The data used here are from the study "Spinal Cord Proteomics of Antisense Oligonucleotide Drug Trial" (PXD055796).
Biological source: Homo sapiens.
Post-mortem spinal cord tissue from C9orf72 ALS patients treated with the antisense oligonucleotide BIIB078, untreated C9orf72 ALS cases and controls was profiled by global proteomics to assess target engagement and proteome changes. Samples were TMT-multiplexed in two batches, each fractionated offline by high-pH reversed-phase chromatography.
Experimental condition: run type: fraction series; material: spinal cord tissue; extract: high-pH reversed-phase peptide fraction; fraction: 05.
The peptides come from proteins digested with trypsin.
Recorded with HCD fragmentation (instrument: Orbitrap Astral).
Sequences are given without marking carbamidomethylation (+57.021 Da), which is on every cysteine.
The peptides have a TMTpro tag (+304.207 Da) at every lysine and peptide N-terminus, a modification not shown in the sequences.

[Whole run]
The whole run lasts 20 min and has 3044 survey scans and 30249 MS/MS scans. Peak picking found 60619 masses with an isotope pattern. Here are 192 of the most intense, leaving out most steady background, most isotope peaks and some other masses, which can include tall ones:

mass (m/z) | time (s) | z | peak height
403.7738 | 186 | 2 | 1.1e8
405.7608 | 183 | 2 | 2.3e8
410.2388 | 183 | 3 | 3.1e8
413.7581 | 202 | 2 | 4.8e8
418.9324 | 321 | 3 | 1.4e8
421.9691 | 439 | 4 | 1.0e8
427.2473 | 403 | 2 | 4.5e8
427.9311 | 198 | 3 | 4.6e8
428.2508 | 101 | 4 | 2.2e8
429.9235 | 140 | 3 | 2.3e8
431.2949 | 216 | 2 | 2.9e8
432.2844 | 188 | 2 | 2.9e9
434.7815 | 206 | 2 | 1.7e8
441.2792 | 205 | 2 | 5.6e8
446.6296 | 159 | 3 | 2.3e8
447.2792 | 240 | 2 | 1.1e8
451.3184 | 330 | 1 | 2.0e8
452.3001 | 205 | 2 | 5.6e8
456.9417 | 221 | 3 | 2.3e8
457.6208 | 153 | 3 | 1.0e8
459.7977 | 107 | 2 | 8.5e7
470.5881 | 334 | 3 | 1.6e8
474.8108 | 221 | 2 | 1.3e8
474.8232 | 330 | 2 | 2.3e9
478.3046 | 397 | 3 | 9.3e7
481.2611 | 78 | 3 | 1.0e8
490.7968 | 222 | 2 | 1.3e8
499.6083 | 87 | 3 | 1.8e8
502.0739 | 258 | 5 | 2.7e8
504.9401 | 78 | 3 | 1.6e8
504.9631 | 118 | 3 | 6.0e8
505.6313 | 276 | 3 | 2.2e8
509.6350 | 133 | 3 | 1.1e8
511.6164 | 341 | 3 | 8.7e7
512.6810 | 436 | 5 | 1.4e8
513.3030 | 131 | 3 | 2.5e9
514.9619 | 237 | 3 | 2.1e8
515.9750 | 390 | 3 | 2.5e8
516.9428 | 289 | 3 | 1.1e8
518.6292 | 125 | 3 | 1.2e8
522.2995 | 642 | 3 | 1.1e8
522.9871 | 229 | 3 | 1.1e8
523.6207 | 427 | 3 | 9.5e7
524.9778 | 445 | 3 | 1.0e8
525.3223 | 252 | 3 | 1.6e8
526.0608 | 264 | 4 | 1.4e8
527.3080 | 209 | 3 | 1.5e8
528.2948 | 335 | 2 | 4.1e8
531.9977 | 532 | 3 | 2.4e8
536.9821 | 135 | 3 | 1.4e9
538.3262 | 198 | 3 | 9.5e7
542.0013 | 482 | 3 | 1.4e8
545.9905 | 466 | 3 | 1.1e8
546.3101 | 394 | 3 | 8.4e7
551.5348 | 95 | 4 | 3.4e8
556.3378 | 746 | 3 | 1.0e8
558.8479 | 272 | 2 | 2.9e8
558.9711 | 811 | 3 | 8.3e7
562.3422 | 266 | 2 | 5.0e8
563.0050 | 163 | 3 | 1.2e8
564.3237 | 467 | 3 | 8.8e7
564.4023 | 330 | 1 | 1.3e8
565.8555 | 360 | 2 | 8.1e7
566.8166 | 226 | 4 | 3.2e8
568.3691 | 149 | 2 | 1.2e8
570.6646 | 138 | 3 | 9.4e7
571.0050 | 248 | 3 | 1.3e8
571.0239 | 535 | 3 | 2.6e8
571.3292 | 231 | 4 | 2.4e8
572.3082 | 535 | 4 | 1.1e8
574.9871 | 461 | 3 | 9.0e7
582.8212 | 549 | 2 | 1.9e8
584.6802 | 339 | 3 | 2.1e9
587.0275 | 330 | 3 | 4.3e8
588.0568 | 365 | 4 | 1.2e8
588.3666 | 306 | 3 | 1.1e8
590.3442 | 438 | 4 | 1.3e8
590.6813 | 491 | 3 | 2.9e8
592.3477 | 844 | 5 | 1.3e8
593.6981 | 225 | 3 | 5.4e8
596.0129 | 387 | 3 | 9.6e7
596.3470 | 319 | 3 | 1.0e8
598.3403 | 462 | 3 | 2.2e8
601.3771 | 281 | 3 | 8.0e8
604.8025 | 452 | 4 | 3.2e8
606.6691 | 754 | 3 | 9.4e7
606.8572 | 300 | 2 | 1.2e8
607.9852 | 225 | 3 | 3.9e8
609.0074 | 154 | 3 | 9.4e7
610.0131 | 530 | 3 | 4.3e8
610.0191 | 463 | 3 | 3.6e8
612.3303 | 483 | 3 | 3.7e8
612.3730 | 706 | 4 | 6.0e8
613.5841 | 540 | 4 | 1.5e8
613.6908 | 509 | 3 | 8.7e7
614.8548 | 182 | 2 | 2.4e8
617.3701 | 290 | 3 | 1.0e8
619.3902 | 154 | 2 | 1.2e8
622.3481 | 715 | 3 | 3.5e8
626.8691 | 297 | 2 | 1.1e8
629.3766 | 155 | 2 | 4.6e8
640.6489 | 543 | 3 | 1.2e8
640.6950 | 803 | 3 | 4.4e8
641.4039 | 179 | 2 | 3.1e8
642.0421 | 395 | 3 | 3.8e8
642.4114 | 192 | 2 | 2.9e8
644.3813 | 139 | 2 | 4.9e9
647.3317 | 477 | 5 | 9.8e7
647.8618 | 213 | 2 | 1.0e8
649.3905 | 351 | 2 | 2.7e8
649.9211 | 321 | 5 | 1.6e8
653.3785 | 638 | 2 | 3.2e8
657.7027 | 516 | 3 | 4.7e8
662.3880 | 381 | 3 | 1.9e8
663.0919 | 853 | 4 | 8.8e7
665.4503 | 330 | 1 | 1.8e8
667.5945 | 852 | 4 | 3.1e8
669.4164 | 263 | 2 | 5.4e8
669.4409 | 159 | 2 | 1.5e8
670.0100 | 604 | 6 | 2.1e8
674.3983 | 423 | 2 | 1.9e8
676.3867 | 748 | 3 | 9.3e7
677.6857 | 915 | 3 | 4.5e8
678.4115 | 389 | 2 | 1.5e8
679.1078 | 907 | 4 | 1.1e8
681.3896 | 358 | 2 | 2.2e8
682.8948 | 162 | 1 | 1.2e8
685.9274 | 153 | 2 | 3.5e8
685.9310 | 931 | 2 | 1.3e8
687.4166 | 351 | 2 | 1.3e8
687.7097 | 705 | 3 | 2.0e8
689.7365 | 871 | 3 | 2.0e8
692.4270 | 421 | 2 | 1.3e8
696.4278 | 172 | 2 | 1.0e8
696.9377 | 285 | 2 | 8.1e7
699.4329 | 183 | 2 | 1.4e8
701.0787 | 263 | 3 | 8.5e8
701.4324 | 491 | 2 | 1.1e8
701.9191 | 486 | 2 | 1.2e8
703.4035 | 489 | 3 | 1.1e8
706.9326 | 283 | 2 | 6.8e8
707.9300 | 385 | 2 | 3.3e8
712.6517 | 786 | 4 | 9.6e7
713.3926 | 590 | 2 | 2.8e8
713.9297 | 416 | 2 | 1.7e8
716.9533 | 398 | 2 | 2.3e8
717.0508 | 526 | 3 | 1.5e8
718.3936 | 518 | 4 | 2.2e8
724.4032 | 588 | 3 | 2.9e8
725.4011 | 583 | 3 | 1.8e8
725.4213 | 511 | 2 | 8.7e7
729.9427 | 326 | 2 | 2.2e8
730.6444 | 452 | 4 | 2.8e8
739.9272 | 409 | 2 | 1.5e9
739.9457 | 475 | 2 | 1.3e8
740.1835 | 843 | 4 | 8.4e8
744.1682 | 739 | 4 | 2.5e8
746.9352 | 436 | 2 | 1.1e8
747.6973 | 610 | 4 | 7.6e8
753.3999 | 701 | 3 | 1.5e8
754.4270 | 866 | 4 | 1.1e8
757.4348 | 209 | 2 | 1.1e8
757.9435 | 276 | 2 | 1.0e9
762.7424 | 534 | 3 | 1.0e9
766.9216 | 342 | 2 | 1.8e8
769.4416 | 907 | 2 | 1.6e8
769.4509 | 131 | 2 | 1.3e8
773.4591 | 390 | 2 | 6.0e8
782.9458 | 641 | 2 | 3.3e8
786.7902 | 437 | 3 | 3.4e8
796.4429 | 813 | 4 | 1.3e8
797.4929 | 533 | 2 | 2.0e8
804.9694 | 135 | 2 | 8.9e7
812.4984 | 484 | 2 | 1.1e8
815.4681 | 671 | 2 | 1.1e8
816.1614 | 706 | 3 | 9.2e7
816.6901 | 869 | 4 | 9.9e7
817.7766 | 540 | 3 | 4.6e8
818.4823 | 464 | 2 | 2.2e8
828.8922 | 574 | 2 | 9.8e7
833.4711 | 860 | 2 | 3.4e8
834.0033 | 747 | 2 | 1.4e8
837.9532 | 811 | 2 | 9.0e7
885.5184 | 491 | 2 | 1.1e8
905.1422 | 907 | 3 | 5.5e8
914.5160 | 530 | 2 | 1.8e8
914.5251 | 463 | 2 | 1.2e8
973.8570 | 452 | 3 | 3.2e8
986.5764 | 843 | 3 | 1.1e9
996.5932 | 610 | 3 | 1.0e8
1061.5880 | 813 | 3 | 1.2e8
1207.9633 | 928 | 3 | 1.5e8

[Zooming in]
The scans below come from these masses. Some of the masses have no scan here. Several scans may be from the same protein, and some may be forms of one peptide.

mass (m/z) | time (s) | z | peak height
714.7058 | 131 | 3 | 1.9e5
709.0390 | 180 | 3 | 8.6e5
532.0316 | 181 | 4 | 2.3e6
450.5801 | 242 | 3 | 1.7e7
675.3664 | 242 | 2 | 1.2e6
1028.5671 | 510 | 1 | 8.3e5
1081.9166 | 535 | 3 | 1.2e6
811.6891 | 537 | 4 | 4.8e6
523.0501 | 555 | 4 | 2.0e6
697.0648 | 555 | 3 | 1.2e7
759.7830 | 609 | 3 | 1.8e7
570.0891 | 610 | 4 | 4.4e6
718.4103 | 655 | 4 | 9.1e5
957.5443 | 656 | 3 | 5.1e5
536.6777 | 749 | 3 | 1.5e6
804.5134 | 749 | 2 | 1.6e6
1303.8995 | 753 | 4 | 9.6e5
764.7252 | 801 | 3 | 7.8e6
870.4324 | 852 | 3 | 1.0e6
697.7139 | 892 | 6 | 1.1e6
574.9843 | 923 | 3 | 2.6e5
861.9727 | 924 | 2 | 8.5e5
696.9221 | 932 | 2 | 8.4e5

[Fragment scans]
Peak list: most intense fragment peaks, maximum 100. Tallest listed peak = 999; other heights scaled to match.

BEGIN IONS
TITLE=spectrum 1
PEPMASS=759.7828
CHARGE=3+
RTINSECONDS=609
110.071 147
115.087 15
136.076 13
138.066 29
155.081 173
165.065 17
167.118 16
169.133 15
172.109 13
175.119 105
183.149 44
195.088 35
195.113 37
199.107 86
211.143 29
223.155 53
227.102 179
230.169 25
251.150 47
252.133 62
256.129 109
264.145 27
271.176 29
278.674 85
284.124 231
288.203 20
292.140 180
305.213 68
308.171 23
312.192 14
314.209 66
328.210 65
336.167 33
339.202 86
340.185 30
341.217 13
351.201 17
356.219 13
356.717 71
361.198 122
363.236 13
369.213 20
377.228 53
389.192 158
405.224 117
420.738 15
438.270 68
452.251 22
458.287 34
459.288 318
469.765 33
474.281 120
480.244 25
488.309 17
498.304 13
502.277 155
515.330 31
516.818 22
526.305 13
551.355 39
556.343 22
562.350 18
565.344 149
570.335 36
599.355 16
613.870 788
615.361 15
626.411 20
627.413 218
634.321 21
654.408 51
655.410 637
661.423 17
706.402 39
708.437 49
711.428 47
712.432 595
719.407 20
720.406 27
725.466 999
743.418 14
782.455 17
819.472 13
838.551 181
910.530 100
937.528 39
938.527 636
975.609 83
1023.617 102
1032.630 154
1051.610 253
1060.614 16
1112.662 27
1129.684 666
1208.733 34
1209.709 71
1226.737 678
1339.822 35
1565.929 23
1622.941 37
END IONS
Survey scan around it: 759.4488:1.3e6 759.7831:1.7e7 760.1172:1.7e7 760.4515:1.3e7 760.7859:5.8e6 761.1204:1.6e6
Top hit: PGPVGPELPPGHIPIQVIR
Match confidence: secure, 99%
Lower-ranked matches: n/a
Source protein: BAG family molecular chaperone regulator 3 (BAG3, O95817)
Ions assigned:
imm. H: 110.071
GP internal: 155.081
PP-CO internal: 167.118
y1: 175.119
LP-CO internal: 183.149
GH internal: 195.088
PP internal: 195.113
PE-CO internal: 199.107
LP internal: 211.143
HI-CO internal: 223.155
PE internal: 227.102
HI internal: 251.150
PPG internal: 252.133
y2-NH3: 271.176
GPE internal: 284.124
y2: 288.203
PGH internal: 292.140
whole tag: 305.213
GHI internal: 308.171
PIQ internal: 339.202
PEL internal: 340.185
IQV internal: 341.217
PVGP internal: 351.201
y6(2+): 363.236
PPGH internal: 389.192
PGHI internal: 405.224
PIQV internal: 438.270
b2: 459.288
PVGPE internal: 480.244
y8(2+): 488.309
y4-NH3: 498.304
PPGHI internal: 502.277
y4: 515.330
y9(2+): 516.818
PIQVI internal: 551.355
b3: 556.343
y10(2+): 565.344
y11(2+): 613.870
PGHIPI internal: 615.361
a4: 627.413
b4: 655.410
y6-NH3: 708.437
b5: 712.432
b12(2+): 720.406
y6: 725.466
y7: 838.551
a7: 910.530
b16-NH3(2+): 937.528
b7: 938.527
y8: 975.609
a8: 1023.617
y9: 1032.630
b8: 1051.610
y10-NH3: 1112.662
y10: 1129.684
y11-NH3: 1209.709
y11: 1226.737
y12: 1339.822
y14: 1565.929
y15: 1622.941

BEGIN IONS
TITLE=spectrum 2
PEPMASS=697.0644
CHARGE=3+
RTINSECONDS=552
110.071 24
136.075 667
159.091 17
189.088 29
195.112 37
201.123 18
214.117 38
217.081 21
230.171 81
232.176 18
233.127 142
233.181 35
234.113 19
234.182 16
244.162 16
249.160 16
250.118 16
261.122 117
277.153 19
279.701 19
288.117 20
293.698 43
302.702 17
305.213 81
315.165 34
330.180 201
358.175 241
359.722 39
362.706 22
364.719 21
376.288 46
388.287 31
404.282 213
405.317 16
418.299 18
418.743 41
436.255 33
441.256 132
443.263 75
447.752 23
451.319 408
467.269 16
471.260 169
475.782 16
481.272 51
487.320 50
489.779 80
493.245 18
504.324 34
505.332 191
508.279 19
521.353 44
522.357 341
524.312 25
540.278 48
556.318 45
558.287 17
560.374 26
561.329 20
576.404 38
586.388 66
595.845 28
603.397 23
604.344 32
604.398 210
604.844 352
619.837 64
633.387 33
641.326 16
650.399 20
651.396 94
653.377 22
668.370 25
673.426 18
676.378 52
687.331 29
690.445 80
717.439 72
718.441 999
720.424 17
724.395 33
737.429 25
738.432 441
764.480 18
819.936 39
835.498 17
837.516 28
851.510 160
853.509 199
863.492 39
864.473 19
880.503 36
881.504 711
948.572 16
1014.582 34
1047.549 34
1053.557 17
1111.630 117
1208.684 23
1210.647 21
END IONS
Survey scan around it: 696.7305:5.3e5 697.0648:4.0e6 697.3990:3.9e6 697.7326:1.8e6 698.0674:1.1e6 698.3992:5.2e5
Top hit: VTVNYPPYISEAK
Match confidence: secure, 99%
Lower-ranked matches: n/a
Source protein: Neurotrimin (NTM, Q9P121)
Ions assigned:
imm. Y: 136.075
SE-CO internal: 189.088
PP internal: 195.112
TV internal: 201.123
VN internal: 214.117
SE internal: 217.081
YP-CO internal: 233.127
YI-CO internal: 249.160
YP internal: 261.122
YI internal: 277.153
SEA internal: 288.117
whole tag: 305.213
TVN internal: 315.165
YPP internal: 358.175
a1: 376.288
b1: 404.282
y1: 451.319
PPYI internal: 471.260
b2-H2O: 487.320
b2: 505.332
y2: 522.357
y7(2+): 556.318
PPYIS internal: 558.287
a3: 576.404
b3-H2O: 586.388
y8-H2O(2+): 595.845
b3: 604.398
y8(2+): 604.844
y3-H2O: 633.387
y3: 651.396
PPYISE internal: 687.331
a4: 690.445
b4: 718.441
y4-H2O: 720.424
y4: 738.432
y5: 851.510
a5: 853.509
b5-H2O: 863.492
b5-NH3: 864.473
b5: 881.504
y6: 1014.582
y7: 1111.630
y8: 1208.684

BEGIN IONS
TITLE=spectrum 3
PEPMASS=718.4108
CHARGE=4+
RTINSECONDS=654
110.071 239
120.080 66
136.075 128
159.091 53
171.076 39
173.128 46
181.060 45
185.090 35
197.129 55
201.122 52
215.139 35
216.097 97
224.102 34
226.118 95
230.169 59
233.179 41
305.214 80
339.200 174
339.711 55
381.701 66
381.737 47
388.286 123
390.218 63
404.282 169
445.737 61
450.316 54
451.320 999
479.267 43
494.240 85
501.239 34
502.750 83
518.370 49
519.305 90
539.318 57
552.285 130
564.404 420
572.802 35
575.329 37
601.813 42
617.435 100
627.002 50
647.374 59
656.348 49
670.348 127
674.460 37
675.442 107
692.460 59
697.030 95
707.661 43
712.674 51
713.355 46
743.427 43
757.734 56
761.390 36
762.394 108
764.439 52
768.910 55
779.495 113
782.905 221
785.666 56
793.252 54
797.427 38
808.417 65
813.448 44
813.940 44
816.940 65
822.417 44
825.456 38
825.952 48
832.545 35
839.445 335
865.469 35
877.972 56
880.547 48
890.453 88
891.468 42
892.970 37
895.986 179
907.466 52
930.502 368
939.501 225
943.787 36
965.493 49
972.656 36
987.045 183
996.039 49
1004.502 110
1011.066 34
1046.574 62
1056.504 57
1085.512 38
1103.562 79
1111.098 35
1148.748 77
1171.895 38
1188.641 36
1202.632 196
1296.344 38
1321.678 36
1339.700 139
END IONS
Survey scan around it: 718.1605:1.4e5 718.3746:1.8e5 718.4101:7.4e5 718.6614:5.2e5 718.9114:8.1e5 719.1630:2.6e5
Top hit: VDQDQNVVHPQLLSLTSQLK
Match confidence: secure, 99%
Lower-ranked matches: n/a
Source protein: Solute carrier family 12 member 5 (SLC12A5, Q9H2X9)
Ions assigned:
imm. H: 110.071
LS-CO internal: 173.128
LT-H2O internal: 197.129
LS internal: 201.122
LT internal: 215.139
SQ internal: 216.097
PQ internal: 226.118
whole tag: 305.214
PQL internal: 339.200
y4-NH3(2+): 381.737
b1: 404.282
y1: 451.320
b2: 519.305
PQLLS internal: 539.318
y2: 564.404
b3: 647.374
b9(2+): 670.348
y3-NH3: 675.442
y3: 692.460
b4: 762.394
y4: 779.495
b11(2+): 782.905
b12(2+): 839.445
y5: 880.547
b5: 890.453
b13(2+): 895.986
b14-H2O(2+): 930.502
b14(2+): 939.501
b15-H2O(2+): 987.045
b15(2+): 996.039
b6: 1004.502
b16(2+): 1046.574
b7: 1103.562
b8: 1202.632
b9-H2O: 1321.678
b9: 1339.700

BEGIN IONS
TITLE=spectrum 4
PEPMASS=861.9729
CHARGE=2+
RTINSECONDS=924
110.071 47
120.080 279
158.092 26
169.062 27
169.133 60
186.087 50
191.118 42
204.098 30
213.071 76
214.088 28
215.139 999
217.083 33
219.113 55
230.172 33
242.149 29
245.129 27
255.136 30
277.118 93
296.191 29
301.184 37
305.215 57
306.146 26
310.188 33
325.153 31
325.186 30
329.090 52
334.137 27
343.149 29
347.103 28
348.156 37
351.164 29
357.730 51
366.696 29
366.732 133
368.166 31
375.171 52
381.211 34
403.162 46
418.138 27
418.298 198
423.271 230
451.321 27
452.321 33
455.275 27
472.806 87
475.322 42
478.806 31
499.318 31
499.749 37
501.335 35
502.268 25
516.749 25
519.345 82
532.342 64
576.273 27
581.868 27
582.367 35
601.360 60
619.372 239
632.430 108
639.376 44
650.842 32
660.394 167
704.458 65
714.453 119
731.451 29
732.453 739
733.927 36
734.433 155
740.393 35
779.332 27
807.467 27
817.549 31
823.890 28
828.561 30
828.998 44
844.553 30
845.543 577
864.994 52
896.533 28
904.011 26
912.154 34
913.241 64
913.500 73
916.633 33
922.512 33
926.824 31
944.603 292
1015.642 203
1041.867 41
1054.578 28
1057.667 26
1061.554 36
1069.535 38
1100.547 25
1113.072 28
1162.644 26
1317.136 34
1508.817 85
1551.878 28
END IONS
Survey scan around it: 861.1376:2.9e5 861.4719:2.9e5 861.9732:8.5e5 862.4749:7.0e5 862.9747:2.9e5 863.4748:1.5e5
Top hit: LGGSLIVAFEGCPV
Match confidence: secure, 99%
Lower-ranked matches: n/a
Source protein: Destrin (DSTN, P60981)
Ions assigned:
imm. F: 120.080
AF-CO internal: 191.118
y2: 215.139
AF internal: 219.113
FE internal: 277.118
whole tag: 305.215
EGC-H2O internal: 329.090
FEG internal: 334.137
EGC internal: 347.103
AFE internal: 348.156
y3: 375.171
b1: 418.298
b2: 475.322
b3: 532.342
b4-H2O: 601.360
b4: 619.372
a5: 704.458
b5-H2O: 714.453
b5: 732.453
y7: 779.332
a6: 817.549
b6: 845.543
b7: 944.603
b8: 1015.642
b12: 1508.817

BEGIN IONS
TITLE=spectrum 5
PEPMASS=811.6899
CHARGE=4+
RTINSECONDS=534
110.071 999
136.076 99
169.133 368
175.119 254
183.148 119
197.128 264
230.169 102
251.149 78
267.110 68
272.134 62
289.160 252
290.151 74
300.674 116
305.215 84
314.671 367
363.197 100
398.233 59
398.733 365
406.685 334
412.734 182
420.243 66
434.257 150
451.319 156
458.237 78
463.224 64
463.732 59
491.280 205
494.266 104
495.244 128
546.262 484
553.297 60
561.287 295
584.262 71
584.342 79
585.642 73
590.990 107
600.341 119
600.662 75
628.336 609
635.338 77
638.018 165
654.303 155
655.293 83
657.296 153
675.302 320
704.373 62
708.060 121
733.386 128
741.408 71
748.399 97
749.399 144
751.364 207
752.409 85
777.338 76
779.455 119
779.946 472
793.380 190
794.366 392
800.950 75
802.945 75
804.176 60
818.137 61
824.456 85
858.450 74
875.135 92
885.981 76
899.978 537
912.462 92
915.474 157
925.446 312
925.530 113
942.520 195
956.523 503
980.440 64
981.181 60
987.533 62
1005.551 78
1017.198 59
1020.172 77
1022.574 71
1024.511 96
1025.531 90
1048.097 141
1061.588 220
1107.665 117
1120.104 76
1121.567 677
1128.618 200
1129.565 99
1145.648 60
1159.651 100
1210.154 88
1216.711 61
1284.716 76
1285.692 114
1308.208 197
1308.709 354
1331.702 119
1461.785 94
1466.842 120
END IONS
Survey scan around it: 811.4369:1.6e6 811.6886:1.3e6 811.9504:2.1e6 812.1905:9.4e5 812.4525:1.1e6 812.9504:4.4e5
Top hit: EGHPVYPQLRPGYIPIPVLHEGAENR at M+1
Match confidence: secure, 99%
Lower-ranked matches: n/a
Source protein: BAG family molecular chaperone regulator 3 (BAG3, O95817)
Ions assigned:
imm. H: 110.071
imm. Y: 136.076
PV-CO internal: 169.133
y1: 175.119
PV internal: 197.128
LH internal: 251.149
HE internal: 267.110
y2-NH3: 272.134
y2: 289.160
whole tag: 305.215
b3(2+): 314.671
b4(2+): 363.197
y7(2+): 406.685
b5(2+): 412.734
b1: 434.257
y8(2+): 463.224
b2: 491.280
b6(2+): 494.266
y5: 546.262
y10(2+): 561.287
a3: 600.341
b3: 628.336
b14(3+): 638.018
y6-H2O: 657.296
y6: 675.302
b16(3+): 708.060
b10(2+): 741.408
b5: 824.456
b13(2+): 899.978
y8: 925.446
b23(3+): 942.520
b14(2+): 956.523
b6: 987.533
y9: 1024.511
b16(2+): 1061.588
y20-NH3(2+): 1120.104
y10: 1121.567
y20(2+): 1128.618
b18(2+): 1159.651
y21(2+): 1210.154
b20(2+): 1284.716
y23(2+): 1308.208
y23(2+) 13C: 1308.709
y12: 1331.702

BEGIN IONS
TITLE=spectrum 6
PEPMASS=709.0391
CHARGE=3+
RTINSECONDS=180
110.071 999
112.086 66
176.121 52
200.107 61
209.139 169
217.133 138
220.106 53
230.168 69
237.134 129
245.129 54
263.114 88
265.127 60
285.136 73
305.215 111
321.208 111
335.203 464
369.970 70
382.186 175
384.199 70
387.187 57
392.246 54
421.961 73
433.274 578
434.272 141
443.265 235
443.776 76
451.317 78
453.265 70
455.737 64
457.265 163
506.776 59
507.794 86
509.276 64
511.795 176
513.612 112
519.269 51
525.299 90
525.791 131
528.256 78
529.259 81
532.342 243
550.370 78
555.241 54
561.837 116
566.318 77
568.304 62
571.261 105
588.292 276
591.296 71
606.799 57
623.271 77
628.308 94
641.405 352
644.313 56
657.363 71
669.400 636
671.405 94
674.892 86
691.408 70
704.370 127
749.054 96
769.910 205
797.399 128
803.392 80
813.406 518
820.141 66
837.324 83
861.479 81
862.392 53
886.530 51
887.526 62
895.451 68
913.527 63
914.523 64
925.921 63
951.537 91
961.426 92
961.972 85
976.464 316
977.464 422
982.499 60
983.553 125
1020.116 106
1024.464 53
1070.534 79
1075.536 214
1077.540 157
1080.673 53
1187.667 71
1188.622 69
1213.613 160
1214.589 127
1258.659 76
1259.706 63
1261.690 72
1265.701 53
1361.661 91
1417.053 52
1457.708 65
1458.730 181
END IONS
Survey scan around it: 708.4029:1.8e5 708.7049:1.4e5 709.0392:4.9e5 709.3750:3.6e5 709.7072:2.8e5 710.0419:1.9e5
Top hit: QVHPFHVYPQPGMQR
Match confidence: secure, 99%
Lower-ranked matches: n/a
Source protein: BAG family molecular chaperone regulator 3 (BAG3, O95817)
Ions assigned:
imm. H: 110.071
imm. R-NH3: 112.086
VH-CO internal: 209.139
PF-CO internal: 217.133
VH internal: 237.134
PF internal: 245.129
FH internal: 285.136
whole tag: 305.215
b3(2+): 335.203
HPF internal: 382.186
b1: 433.274
b5(2+): 457.265
b6(2+): 525.791
b2: 532.342
b7-H2O(2+): 566.318
y5-NH3: 571.261
y5: 588.292
y10(2+): 606.799
a3: 641.405
b3: 669.400
y13(2+): 797.399
y7: 813.406
b5: 913.527
b5 13C: 914.523
y8: 976.464
y9: 1075.536

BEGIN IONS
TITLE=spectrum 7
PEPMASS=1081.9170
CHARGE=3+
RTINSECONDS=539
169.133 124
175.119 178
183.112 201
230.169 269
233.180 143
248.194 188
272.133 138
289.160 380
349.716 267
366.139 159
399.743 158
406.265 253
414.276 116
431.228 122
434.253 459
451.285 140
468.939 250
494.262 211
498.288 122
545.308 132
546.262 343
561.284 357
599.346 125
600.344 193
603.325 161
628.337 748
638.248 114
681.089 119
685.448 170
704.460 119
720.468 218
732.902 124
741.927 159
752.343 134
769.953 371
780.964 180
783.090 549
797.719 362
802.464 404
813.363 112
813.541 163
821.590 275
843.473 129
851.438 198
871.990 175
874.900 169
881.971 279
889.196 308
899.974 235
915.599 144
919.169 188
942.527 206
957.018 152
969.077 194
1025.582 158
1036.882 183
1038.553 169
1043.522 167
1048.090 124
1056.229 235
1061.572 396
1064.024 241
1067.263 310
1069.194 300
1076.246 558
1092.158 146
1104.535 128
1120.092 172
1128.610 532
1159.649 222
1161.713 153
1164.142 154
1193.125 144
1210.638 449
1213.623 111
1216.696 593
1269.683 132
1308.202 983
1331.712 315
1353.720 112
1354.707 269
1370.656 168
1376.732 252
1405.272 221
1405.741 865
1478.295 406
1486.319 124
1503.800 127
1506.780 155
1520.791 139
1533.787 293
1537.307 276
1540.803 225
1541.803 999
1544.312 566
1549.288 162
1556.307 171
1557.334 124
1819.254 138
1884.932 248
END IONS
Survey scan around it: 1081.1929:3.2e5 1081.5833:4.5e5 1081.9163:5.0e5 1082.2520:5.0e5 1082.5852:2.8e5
Top hit: EGHPVYPQLRPGYIPIPVLHEGAENR at M+1
Match confidence: probable, 90%
Lower-ranked matches: n/a
Source protein: BAG family molecular chaperone regulator 3 (BAG3, O95817)
Ions assigned:
y1: 175.119
y2-NH3: 272.133
y2: 289.160
a1: 406.265
PGYI internal: 431.228
b1: 434.253
b6(2+): 494.262
y5: 546.262
y10(2+): 561.284
a3: 600.344
b3: 628.337
b10-NH3(2+): 732.902
b13(2+): 899.974
b16(2+): 1061.572
y10-NH3: 1104.535
y20-NH3(2+): 1120.092
y20(2+): 1128.610
b18(2+): 1159.649
y23(2+): 1308.202
y12: 1331.712
y24(2+): 1376.732

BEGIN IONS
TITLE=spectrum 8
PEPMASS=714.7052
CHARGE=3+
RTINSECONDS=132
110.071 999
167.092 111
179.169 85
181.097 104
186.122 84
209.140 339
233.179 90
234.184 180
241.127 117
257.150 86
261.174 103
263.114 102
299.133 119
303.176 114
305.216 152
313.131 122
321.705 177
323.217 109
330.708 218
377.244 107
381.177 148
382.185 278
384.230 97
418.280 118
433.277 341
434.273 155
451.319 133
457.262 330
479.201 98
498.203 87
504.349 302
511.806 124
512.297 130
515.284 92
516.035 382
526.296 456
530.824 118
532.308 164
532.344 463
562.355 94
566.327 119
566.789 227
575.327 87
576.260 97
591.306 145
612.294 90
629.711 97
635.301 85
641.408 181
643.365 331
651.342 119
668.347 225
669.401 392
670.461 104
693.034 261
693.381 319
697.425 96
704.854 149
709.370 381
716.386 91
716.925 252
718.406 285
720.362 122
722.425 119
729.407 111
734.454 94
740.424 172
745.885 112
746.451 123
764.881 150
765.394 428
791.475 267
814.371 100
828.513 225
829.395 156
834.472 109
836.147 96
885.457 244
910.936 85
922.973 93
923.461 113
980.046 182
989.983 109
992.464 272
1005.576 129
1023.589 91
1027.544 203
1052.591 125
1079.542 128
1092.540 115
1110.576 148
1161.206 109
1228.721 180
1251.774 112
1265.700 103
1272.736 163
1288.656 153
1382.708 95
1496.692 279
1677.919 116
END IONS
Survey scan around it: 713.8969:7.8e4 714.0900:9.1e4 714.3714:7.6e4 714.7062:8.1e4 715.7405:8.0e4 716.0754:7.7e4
Top hit: QVHPFHVYPQP(ox)GMQR at M+1
Match confidence: uncertain, 50%
Lower-ranked matches: QVHPFHVYPQPGM(ox)QR at M+1 (uncertain, 45%)
Source protein: BAG family molecular chaperone regulator 3 (BAG3, O95817)
Ions assigned (top candidate):
imm. H: 110.071
QP(ox)G internal: 299.133
y2: 303.176
whole tag: 305.216
HPF internal: 382.185
b1: 433.277
b5(2+): 457.262
a2: 504.349
b2: 532.344
b7-H2O(2+): 566.327
b7(2+): 575.327
a3: 641.408
b3: 669.401
y7: 829.395
y8: 992.464

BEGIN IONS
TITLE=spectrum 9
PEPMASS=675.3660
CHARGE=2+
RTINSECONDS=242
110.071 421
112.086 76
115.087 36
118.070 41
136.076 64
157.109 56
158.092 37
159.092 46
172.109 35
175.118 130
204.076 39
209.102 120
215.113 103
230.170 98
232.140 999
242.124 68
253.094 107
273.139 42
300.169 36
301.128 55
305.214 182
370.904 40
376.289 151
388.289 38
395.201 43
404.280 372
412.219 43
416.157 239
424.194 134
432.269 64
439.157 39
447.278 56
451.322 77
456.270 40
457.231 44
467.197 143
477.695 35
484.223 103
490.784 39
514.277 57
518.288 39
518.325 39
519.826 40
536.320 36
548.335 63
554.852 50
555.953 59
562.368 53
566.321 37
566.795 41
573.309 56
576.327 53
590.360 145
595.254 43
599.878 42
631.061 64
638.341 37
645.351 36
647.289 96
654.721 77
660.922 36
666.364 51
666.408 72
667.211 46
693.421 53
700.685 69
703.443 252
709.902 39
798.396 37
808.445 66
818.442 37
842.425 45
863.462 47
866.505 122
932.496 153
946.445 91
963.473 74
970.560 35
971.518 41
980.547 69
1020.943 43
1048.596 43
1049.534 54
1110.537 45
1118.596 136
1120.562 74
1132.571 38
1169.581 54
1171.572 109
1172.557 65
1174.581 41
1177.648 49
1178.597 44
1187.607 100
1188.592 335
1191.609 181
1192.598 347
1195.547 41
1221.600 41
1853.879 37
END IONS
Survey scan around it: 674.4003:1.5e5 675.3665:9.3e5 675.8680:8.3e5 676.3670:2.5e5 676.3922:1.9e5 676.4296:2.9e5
Top hit: VWLYHDGR
Match confidence: secure, 99%
Lower-ranked matches: n/a
Source protein: Carnitine O-palmitoyltransferase 1, liver isoform (CPT1A, P50416)
Ions assigned:
imm. H: 110.071
imm. R-NH3: 112.086
imm. Y: 136.076
y1-H2O: 157.109
y1-NH3: 158.092
imm. W: 159.092
y1: 175.118
y2-NH3: 215.113
y2: 232.140
whole tag: 305.214
a1: 376.289
b1: 404.280
YHD internal: 416.157
y4-NH3: 467.197
y4: 484.223
a2: 562.368
b2: 590.360
y5: 647.289
precursor-H2O(2+): 666.364
b3: 703.443
b4: 866.505
y7: 946.445
b6: 1118.596

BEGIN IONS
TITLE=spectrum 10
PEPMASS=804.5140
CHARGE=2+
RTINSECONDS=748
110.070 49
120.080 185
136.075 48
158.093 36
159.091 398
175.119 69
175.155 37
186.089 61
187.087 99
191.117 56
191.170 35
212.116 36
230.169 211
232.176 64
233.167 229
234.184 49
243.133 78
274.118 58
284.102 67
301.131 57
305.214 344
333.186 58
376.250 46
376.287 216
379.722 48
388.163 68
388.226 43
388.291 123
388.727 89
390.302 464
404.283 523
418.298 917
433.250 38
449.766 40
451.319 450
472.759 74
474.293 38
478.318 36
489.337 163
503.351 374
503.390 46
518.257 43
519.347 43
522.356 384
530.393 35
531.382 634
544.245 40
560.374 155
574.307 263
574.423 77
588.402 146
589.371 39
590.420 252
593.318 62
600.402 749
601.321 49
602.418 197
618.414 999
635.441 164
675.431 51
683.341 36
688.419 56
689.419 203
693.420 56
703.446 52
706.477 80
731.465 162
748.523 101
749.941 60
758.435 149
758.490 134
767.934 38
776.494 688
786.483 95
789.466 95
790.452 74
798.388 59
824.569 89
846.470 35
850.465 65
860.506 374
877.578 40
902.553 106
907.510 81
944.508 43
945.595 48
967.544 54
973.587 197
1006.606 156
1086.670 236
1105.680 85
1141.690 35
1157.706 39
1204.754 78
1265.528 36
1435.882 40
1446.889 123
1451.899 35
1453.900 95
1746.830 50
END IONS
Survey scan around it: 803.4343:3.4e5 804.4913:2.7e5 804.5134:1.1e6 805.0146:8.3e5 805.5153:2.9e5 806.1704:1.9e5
Top hit: VVVEELLAK
Match confidence: secure, 99%
Lower-ranked matches: n/a
Source protein: Serine/threonine-protein phosphatase 6 regulatory ankyrin repeat subunit B (ANKRD44, Q8N8A2)
Ions assigned:
whole tag: 305.214
a1: 376.287
b1: 404.283
y1: 451.319
b2: 503.351
y2: 522.356
a3: 574.423
b3: 602.418
y3-NH3: 618.414
y3: 635.441
b4: 731.465
y4: 748.523
b5: 860.506
a6: 945.595
b6: 973.587
y6: 1006.606
b7: 1086.670
y7: 1105.680
b8: 1157.706
y8: 1204.754

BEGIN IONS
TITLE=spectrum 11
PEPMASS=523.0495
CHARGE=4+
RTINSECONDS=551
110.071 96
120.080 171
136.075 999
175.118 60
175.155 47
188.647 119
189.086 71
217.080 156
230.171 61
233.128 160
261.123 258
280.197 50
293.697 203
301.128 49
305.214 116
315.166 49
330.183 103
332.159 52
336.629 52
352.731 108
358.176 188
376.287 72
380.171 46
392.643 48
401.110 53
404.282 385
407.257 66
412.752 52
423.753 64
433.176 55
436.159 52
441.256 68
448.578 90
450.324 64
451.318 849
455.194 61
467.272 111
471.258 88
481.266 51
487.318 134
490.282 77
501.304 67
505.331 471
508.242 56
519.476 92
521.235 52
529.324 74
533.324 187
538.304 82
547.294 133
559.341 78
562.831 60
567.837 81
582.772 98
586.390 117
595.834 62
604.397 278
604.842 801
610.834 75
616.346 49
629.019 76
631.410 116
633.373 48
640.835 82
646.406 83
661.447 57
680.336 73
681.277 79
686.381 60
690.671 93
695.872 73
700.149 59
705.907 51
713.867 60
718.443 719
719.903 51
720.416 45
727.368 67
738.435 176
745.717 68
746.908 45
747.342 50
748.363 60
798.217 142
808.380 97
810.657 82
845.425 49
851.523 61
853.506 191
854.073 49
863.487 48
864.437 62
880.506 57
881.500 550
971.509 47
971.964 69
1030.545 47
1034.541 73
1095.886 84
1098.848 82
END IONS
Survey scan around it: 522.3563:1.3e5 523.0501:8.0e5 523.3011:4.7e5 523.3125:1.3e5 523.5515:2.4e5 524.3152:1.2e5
The same neutral mass as scan 2, at another charge and at about the same time. The peaks in common include that scan's b2, b3, b4, b5, y1, y4, y5 and y8(2+).
Top hit: VTVNYPPYISEAK
Match confidence: secure, 99%
Lower-ranked matches: n/a
Source protein: Neurotrimin (NTM, Q9P121)
Ions assigned:
imm. Y: 136.075
SE-CO internal: 189.086
SE internal: 217.080
YP-CO internal: 233.128
YP internal: 261.123
whole tag: 305.214
TVN internal: 315.166
YPP internal: 358.176
a1: 376.287
b1: 404.282
y1: 451.318
PPYI internal: 471.258
b2-H2O: 487.318
b2: 505.331
YPPY internal: 521.235
b3-H2O: 586.390
y8-H2O(2+): 595.834
b3: 604.397
y8(2+): 604.842
y9(2+): 686.381
b4: 718.443
y4-H2O: 720.416
y4: 738.435
y5: 851.523
a5: 853.506
b5-H2O: 863.487
b5: 881.500

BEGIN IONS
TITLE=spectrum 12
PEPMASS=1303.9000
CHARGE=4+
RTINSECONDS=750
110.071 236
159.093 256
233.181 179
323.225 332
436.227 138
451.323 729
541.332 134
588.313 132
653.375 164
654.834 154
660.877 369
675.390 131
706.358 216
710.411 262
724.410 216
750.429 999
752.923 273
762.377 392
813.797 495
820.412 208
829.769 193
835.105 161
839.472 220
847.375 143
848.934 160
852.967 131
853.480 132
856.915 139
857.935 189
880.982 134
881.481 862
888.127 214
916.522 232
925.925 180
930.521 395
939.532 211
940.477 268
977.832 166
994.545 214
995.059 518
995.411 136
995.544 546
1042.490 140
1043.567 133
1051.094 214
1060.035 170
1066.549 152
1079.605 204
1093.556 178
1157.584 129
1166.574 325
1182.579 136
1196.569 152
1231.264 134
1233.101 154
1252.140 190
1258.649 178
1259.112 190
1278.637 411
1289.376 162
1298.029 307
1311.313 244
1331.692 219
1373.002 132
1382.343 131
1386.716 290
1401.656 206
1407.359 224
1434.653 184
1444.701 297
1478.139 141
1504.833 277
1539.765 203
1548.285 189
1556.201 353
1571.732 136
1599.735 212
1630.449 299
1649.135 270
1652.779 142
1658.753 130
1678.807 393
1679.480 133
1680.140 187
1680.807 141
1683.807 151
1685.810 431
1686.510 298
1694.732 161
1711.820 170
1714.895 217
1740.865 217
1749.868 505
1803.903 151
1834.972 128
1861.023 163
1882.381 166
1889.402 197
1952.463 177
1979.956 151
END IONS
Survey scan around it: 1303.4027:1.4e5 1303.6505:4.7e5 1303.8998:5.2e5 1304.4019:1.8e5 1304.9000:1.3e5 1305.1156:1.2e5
Top hit: none found

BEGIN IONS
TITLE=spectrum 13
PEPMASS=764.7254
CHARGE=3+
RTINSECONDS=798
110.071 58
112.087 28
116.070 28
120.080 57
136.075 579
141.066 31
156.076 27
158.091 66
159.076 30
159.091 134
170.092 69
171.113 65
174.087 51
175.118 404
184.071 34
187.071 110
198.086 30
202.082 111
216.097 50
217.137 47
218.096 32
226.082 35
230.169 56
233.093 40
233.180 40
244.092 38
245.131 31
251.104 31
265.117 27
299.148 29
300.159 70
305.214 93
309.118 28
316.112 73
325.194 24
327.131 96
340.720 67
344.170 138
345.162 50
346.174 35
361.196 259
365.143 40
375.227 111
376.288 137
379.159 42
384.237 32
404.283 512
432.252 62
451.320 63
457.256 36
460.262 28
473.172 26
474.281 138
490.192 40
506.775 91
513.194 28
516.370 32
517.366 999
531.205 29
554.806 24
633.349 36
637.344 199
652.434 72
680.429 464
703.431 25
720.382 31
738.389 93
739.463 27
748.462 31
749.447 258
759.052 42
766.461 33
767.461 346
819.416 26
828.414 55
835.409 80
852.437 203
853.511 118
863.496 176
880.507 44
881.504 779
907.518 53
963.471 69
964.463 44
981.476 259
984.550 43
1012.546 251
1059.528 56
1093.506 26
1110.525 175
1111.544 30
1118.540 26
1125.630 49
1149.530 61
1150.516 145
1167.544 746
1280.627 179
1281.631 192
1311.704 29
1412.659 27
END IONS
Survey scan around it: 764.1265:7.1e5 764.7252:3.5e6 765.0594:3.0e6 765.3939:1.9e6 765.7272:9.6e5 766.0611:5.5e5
Top hit: VLYSNMLGEENTYLWR
Match confidence: secure, 99%
Lower-ranked matches: n/a
Source protein: Solute carrier family 25 member 3 (SLC25A3, Q00325)
Ions assigned:
imm. R-NH3: 112.087
imm. Y: 136.075
y1-NH3: 158.091
GE-CO internal: 159.076
imm. W: 159.091
LG internal: 171.113
SN-CO internal: 174.087
y1: 175.118
SN-H2O internal: 184.071
GE internal: 187.071
NT-H2O internal: 198.086
SN internal: 202.082
NT internal: 216.097
ML-CO internal: 217.137
EN-H2O internal: 226.082
YS-H2O internal: 233.093
EN internal: 244.092
ML internal: 245.131
YS internal: 251.104
TY internal: 265.117
whole tag: 305.214
GEE internal: 316.112
y2-NH3: 344.170
y2: 361.196
YSN internal: 365.143
a1: 376.288
NTY internal: 379.159
b1: 404.283
y3-NH3: 457.256
y3: 474.281
b2: 517.366
y4: 637.344
a3: 652.434
b3: 680.429
y5-H2O: 720.382
y5: 738.389
a4: 739.463
b4-H2O: 749.447
precursor-NH3(3+): 759.052
b4: 767.461
y6-NH3: 835.409
y6: 852.437
a5: 853.511
b5-H2O: 863.496
b5: 881.504
y7-H2O: 963.471
y7: 981.476
a6: 984.550
b6: 1012.546
y8: 1110.525
b7: 1125.630
y9-H2O: 1149.530
y9-NH3: 1150.516
y9: 1167.544
y10: 1280.627
y10 13C: 1281.631
b9: 1311.704

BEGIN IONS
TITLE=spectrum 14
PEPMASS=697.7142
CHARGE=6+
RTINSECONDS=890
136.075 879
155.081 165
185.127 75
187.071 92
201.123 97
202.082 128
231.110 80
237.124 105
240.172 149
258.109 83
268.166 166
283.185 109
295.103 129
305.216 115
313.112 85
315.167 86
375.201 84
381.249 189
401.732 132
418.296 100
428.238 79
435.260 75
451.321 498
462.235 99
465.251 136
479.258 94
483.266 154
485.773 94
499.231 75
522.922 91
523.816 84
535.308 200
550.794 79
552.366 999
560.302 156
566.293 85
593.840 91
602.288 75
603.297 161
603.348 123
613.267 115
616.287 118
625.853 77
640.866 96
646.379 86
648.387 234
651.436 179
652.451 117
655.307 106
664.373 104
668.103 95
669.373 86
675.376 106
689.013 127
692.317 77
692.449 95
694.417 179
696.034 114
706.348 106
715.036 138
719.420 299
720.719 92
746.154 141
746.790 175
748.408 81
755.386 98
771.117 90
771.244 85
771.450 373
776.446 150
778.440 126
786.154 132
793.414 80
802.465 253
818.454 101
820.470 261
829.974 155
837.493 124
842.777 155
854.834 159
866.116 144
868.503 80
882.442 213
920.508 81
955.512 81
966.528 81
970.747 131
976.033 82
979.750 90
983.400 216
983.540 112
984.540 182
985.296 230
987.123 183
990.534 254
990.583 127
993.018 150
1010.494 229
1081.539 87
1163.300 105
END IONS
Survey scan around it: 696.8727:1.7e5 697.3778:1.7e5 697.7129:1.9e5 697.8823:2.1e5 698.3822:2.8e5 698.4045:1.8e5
Top hit: TELATYPGIIVSNICPGPVQSNIVENSLAGEVTK at M+2
Match confidence: probable, 85%
Lower-ranked matches: n/a
Source protein: Dehydrogenase/reductase SDR family member 7 (DHRS7, Q9Y394)
Ions assigned:
imm. Y: 136.075
AGE internal: 258.109
PGI internal: 268.166
SNI internal: 315.167
PGII internal: 381.249
y1: 451.321
PGPVQ internal: 479.258
b2: 535.308
y2: 552.366
PGPVQS internal: 566.293
y9-NH3(2+): 603.348
b3: 648.387
y3: 651.436
b4: 719.420
b5-H2O: 802.465
b5: 820.470
y5: 837.493
b6: 983.540
b6 13C: 984.540

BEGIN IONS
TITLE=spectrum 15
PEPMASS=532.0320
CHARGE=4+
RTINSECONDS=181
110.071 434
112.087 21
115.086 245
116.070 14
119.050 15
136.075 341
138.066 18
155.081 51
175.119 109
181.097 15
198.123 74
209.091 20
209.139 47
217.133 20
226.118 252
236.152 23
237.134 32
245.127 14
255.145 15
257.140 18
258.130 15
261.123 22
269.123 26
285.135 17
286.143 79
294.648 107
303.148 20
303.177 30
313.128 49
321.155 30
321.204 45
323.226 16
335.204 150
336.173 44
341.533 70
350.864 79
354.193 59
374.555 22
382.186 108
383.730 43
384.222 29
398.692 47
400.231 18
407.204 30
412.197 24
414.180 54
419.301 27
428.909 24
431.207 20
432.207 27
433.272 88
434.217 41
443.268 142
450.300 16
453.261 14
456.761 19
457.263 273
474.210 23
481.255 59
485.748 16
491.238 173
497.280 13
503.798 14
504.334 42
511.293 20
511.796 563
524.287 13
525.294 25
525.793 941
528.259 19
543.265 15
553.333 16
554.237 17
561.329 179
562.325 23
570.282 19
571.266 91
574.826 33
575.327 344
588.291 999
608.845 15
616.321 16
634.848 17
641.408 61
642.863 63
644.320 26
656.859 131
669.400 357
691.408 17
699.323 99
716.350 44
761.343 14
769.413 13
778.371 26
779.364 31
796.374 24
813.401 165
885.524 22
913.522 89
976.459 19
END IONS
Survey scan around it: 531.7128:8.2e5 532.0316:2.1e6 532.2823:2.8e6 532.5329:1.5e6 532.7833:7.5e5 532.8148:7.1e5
Same neutral mass as scan 6, in a different charge state and at about the same time. Shared peaks include that scan's b3, b3(2+), b5, b5(2+), b6(2+), y5, y7 and y8.
Top hit: QVHPFHVYPQPGMQR
Match confidence: secure, 99%
Lower-ranked matches: n/a
Source protein: BAG family molecular chaperone regulator 3 (BAG3, O95817)
Ions assigned:
imm. H: 110.071
imm. R-NH3: 112.087
imm. Y: 136.075
PG internal: 155.081
y1: 175.119
PQ-CO internal: 198.123
VH-CO internal: 209.139
PF-CO internal: 217.133
PQ internal: 226.118
VH internal: 237.134
PF internal: 245.127
FH-CO internal: 257.140
YP internal: 261.123
FH internal: 285.135
y5(2+): 294.648
y2: 303.177
b3(2+): 335.204
b6(3+): 350.864
HPF internal: 382.186
b4(2+): 383.730
y7-NH3(2+): 398.692
y7(2+): 407.204
QPGM internal: 414.180
b1: 433.272
y3: 434.217
b5(2+): 457.263
y4-NH3: 474.210
VHPF internal: 481.255
y4: 491.238
b6(2+): 525.793
y5-NH3: 571.266
b7(2+): 575.327
y5: 588.291
a3: 641.408
PFHVY internal: 644.320
b8(2+): 656.859
b3: 669.400
y6-NH3: 699.323
y6: 716.350
b10(2+): 769.413
y7-NH3: 796.374
y7: 813.401
a5: 885.524
b5: 913.522
y8: 976.459

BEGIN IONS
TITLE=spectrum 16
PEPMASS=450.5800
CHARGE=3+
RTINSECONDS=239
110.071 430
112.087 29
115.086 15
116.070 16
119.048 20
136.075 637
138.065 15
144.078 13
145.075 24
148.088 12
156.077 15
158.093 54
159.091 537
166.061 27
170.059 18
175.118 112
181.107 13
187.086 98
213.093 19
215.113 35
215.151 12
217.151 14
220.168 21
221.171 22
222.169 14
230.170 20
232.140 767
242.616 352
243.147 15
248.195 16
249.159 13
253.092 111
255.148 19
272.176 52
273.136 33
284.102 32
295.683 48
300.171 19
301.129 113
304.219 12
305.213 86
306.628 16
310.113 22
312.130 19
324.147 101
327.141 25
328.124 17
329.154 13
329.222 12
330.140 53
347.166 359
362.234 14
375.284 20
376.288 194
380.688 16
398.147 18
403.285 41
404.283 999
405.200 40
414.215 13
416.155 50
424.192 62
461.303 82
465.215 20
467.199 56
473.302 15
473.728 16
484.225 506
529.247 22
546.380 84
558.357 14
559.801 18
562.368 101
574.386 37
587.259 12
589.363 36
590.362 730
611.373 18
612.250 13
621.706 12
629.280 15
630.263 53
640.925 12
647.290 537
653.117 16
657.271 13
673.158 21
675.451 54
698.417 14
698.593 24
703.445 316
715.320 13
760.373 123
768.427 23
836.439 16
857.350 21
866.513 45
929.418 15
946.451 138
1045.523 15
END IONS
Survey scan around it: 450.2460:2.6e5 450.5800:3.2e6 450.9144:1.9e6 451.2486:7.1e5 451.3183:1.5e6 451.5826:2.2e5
The same neutral mass as scan 9, at another charge and at about the same time. Shared peaks include that scan's b2, b3, b4, y1, y2, y4, y5 and y7.
Top hit: VWLYHDGR
Match confidence: secure, 99%
Lower-ranked matches: n/a
Source protein: Carnitine O-palmitoyltransferase 1, liver isoform (CPT1A, P50416)
Ions assigned:
imm. H: 110.071
imm. R-NH3: 112.087
imm. Y: 136.075
y1-NH3: 158.093
imm. W: 159.091
y1: 175.118
y2-NH3: 215.113
y2: 232.140
y4(2+): 242.616
HD internal: 253.092
WL-CO internal: 272.176
YH-CO internal: 273.136
WL internal: 300.171
YH internal: 301.129
whole tag: 305.213
HDG internal: 310.113
y5(2+): 324.147
y3-H2O: 329.154
y3-NH3: 330.140
y3: 347.166
a1: 376.288
y6(2+): 380.688
b1: 404.283
LYH internal: 414.215
YHD internal: 416.155
y7-NH3(2+): 465.215
y4-NH3: 467.199
y7(2+): 473.728
y4: 484.225
b6(2+): 559.801
a2: 562.368
b2: 590.362
y5-H2O: 629.280
y5-NH3: 630.263
y5: 647.290
a3: 675.451
b3: 703.445
y6: 760.373
b4: 866.513
y7-NH3: 929.418
y7: 946.451

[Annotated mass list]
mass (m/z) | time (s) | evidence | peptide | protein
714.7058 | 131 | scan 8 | QVHPFHVYPQP(ox)GMQR at M+1 (site uncertain) | BAG3
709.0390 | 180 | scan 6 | QVHPFHVYPQPGMQR | BAG3
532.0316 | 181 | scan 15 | QVHPFHVYPQPGMQR | BAG3
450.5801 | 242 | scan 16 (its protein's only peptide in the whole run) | VWLYHDGR | CPT1A (rests on one peptide)
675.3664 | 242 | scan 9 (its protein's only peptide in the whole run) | VWLYHDGR | CPT1A (rests on one peptide)
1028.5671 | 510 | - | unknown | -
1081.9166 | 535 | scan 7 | EGHPVYPQLRPGYIPIPVLHEGAENR at M+1 | BAG3
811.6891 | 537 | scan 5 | EGHPVYPQLRPGYIPIPVLHEGAENR at M+1 | BAG3
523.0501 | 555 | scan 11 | VTVNYPPYISEAK | NTM
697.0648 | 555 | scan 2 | VTVNYPPYISEAK | NTM
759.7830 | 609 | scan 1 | PGPVGPELPPGHIPIQVIR | BAG3
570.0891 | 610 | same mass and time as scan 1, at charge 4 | PGPVGPELPPGHIPIQVIR | BAG3
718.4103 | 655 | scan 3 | VDQDQNVVHPQLLSLTSQLK | SLC12A5
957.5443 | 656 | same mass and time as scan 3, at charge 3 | VDQDQNVVHPQLLSLTSQLK | SLC12A5
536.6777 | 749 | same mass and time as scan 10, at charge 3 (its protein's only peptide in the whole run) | VVVEELLAK | ANKRD44 (rests on one peptide)
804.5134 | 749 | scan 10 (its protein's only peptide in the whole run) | VVVEELLAK | ANKRD44 (rests on one peptide)
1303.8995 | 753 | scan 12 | unknown | -
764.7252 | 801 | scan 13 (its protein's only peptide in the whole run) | VLYSNMLGEENTYLWR | SLC25A3 (rests on one peptide)
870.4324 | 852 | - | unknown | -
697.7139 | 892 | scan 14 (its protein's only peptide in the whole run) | TELATYPGIIVSNICPGPVQSNIVENSLAGEVTK at M+2 | DHRS7 (rests on one peptide)
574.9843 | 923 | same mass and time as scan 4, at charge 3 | LGGSLIVAFEGCPV | DSTN
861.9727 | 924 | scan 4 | LGGSLIVAFEGCPV | DSTN
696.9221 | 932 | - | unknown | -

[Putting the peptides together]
- Scans 1, 5, 6, 7, 8 and 15: 3 peptides of BAG family molecular chaperone regulator 3 (BAG3, O95817). These scans cover residues 81-121 and 325-343 of its 575 residues.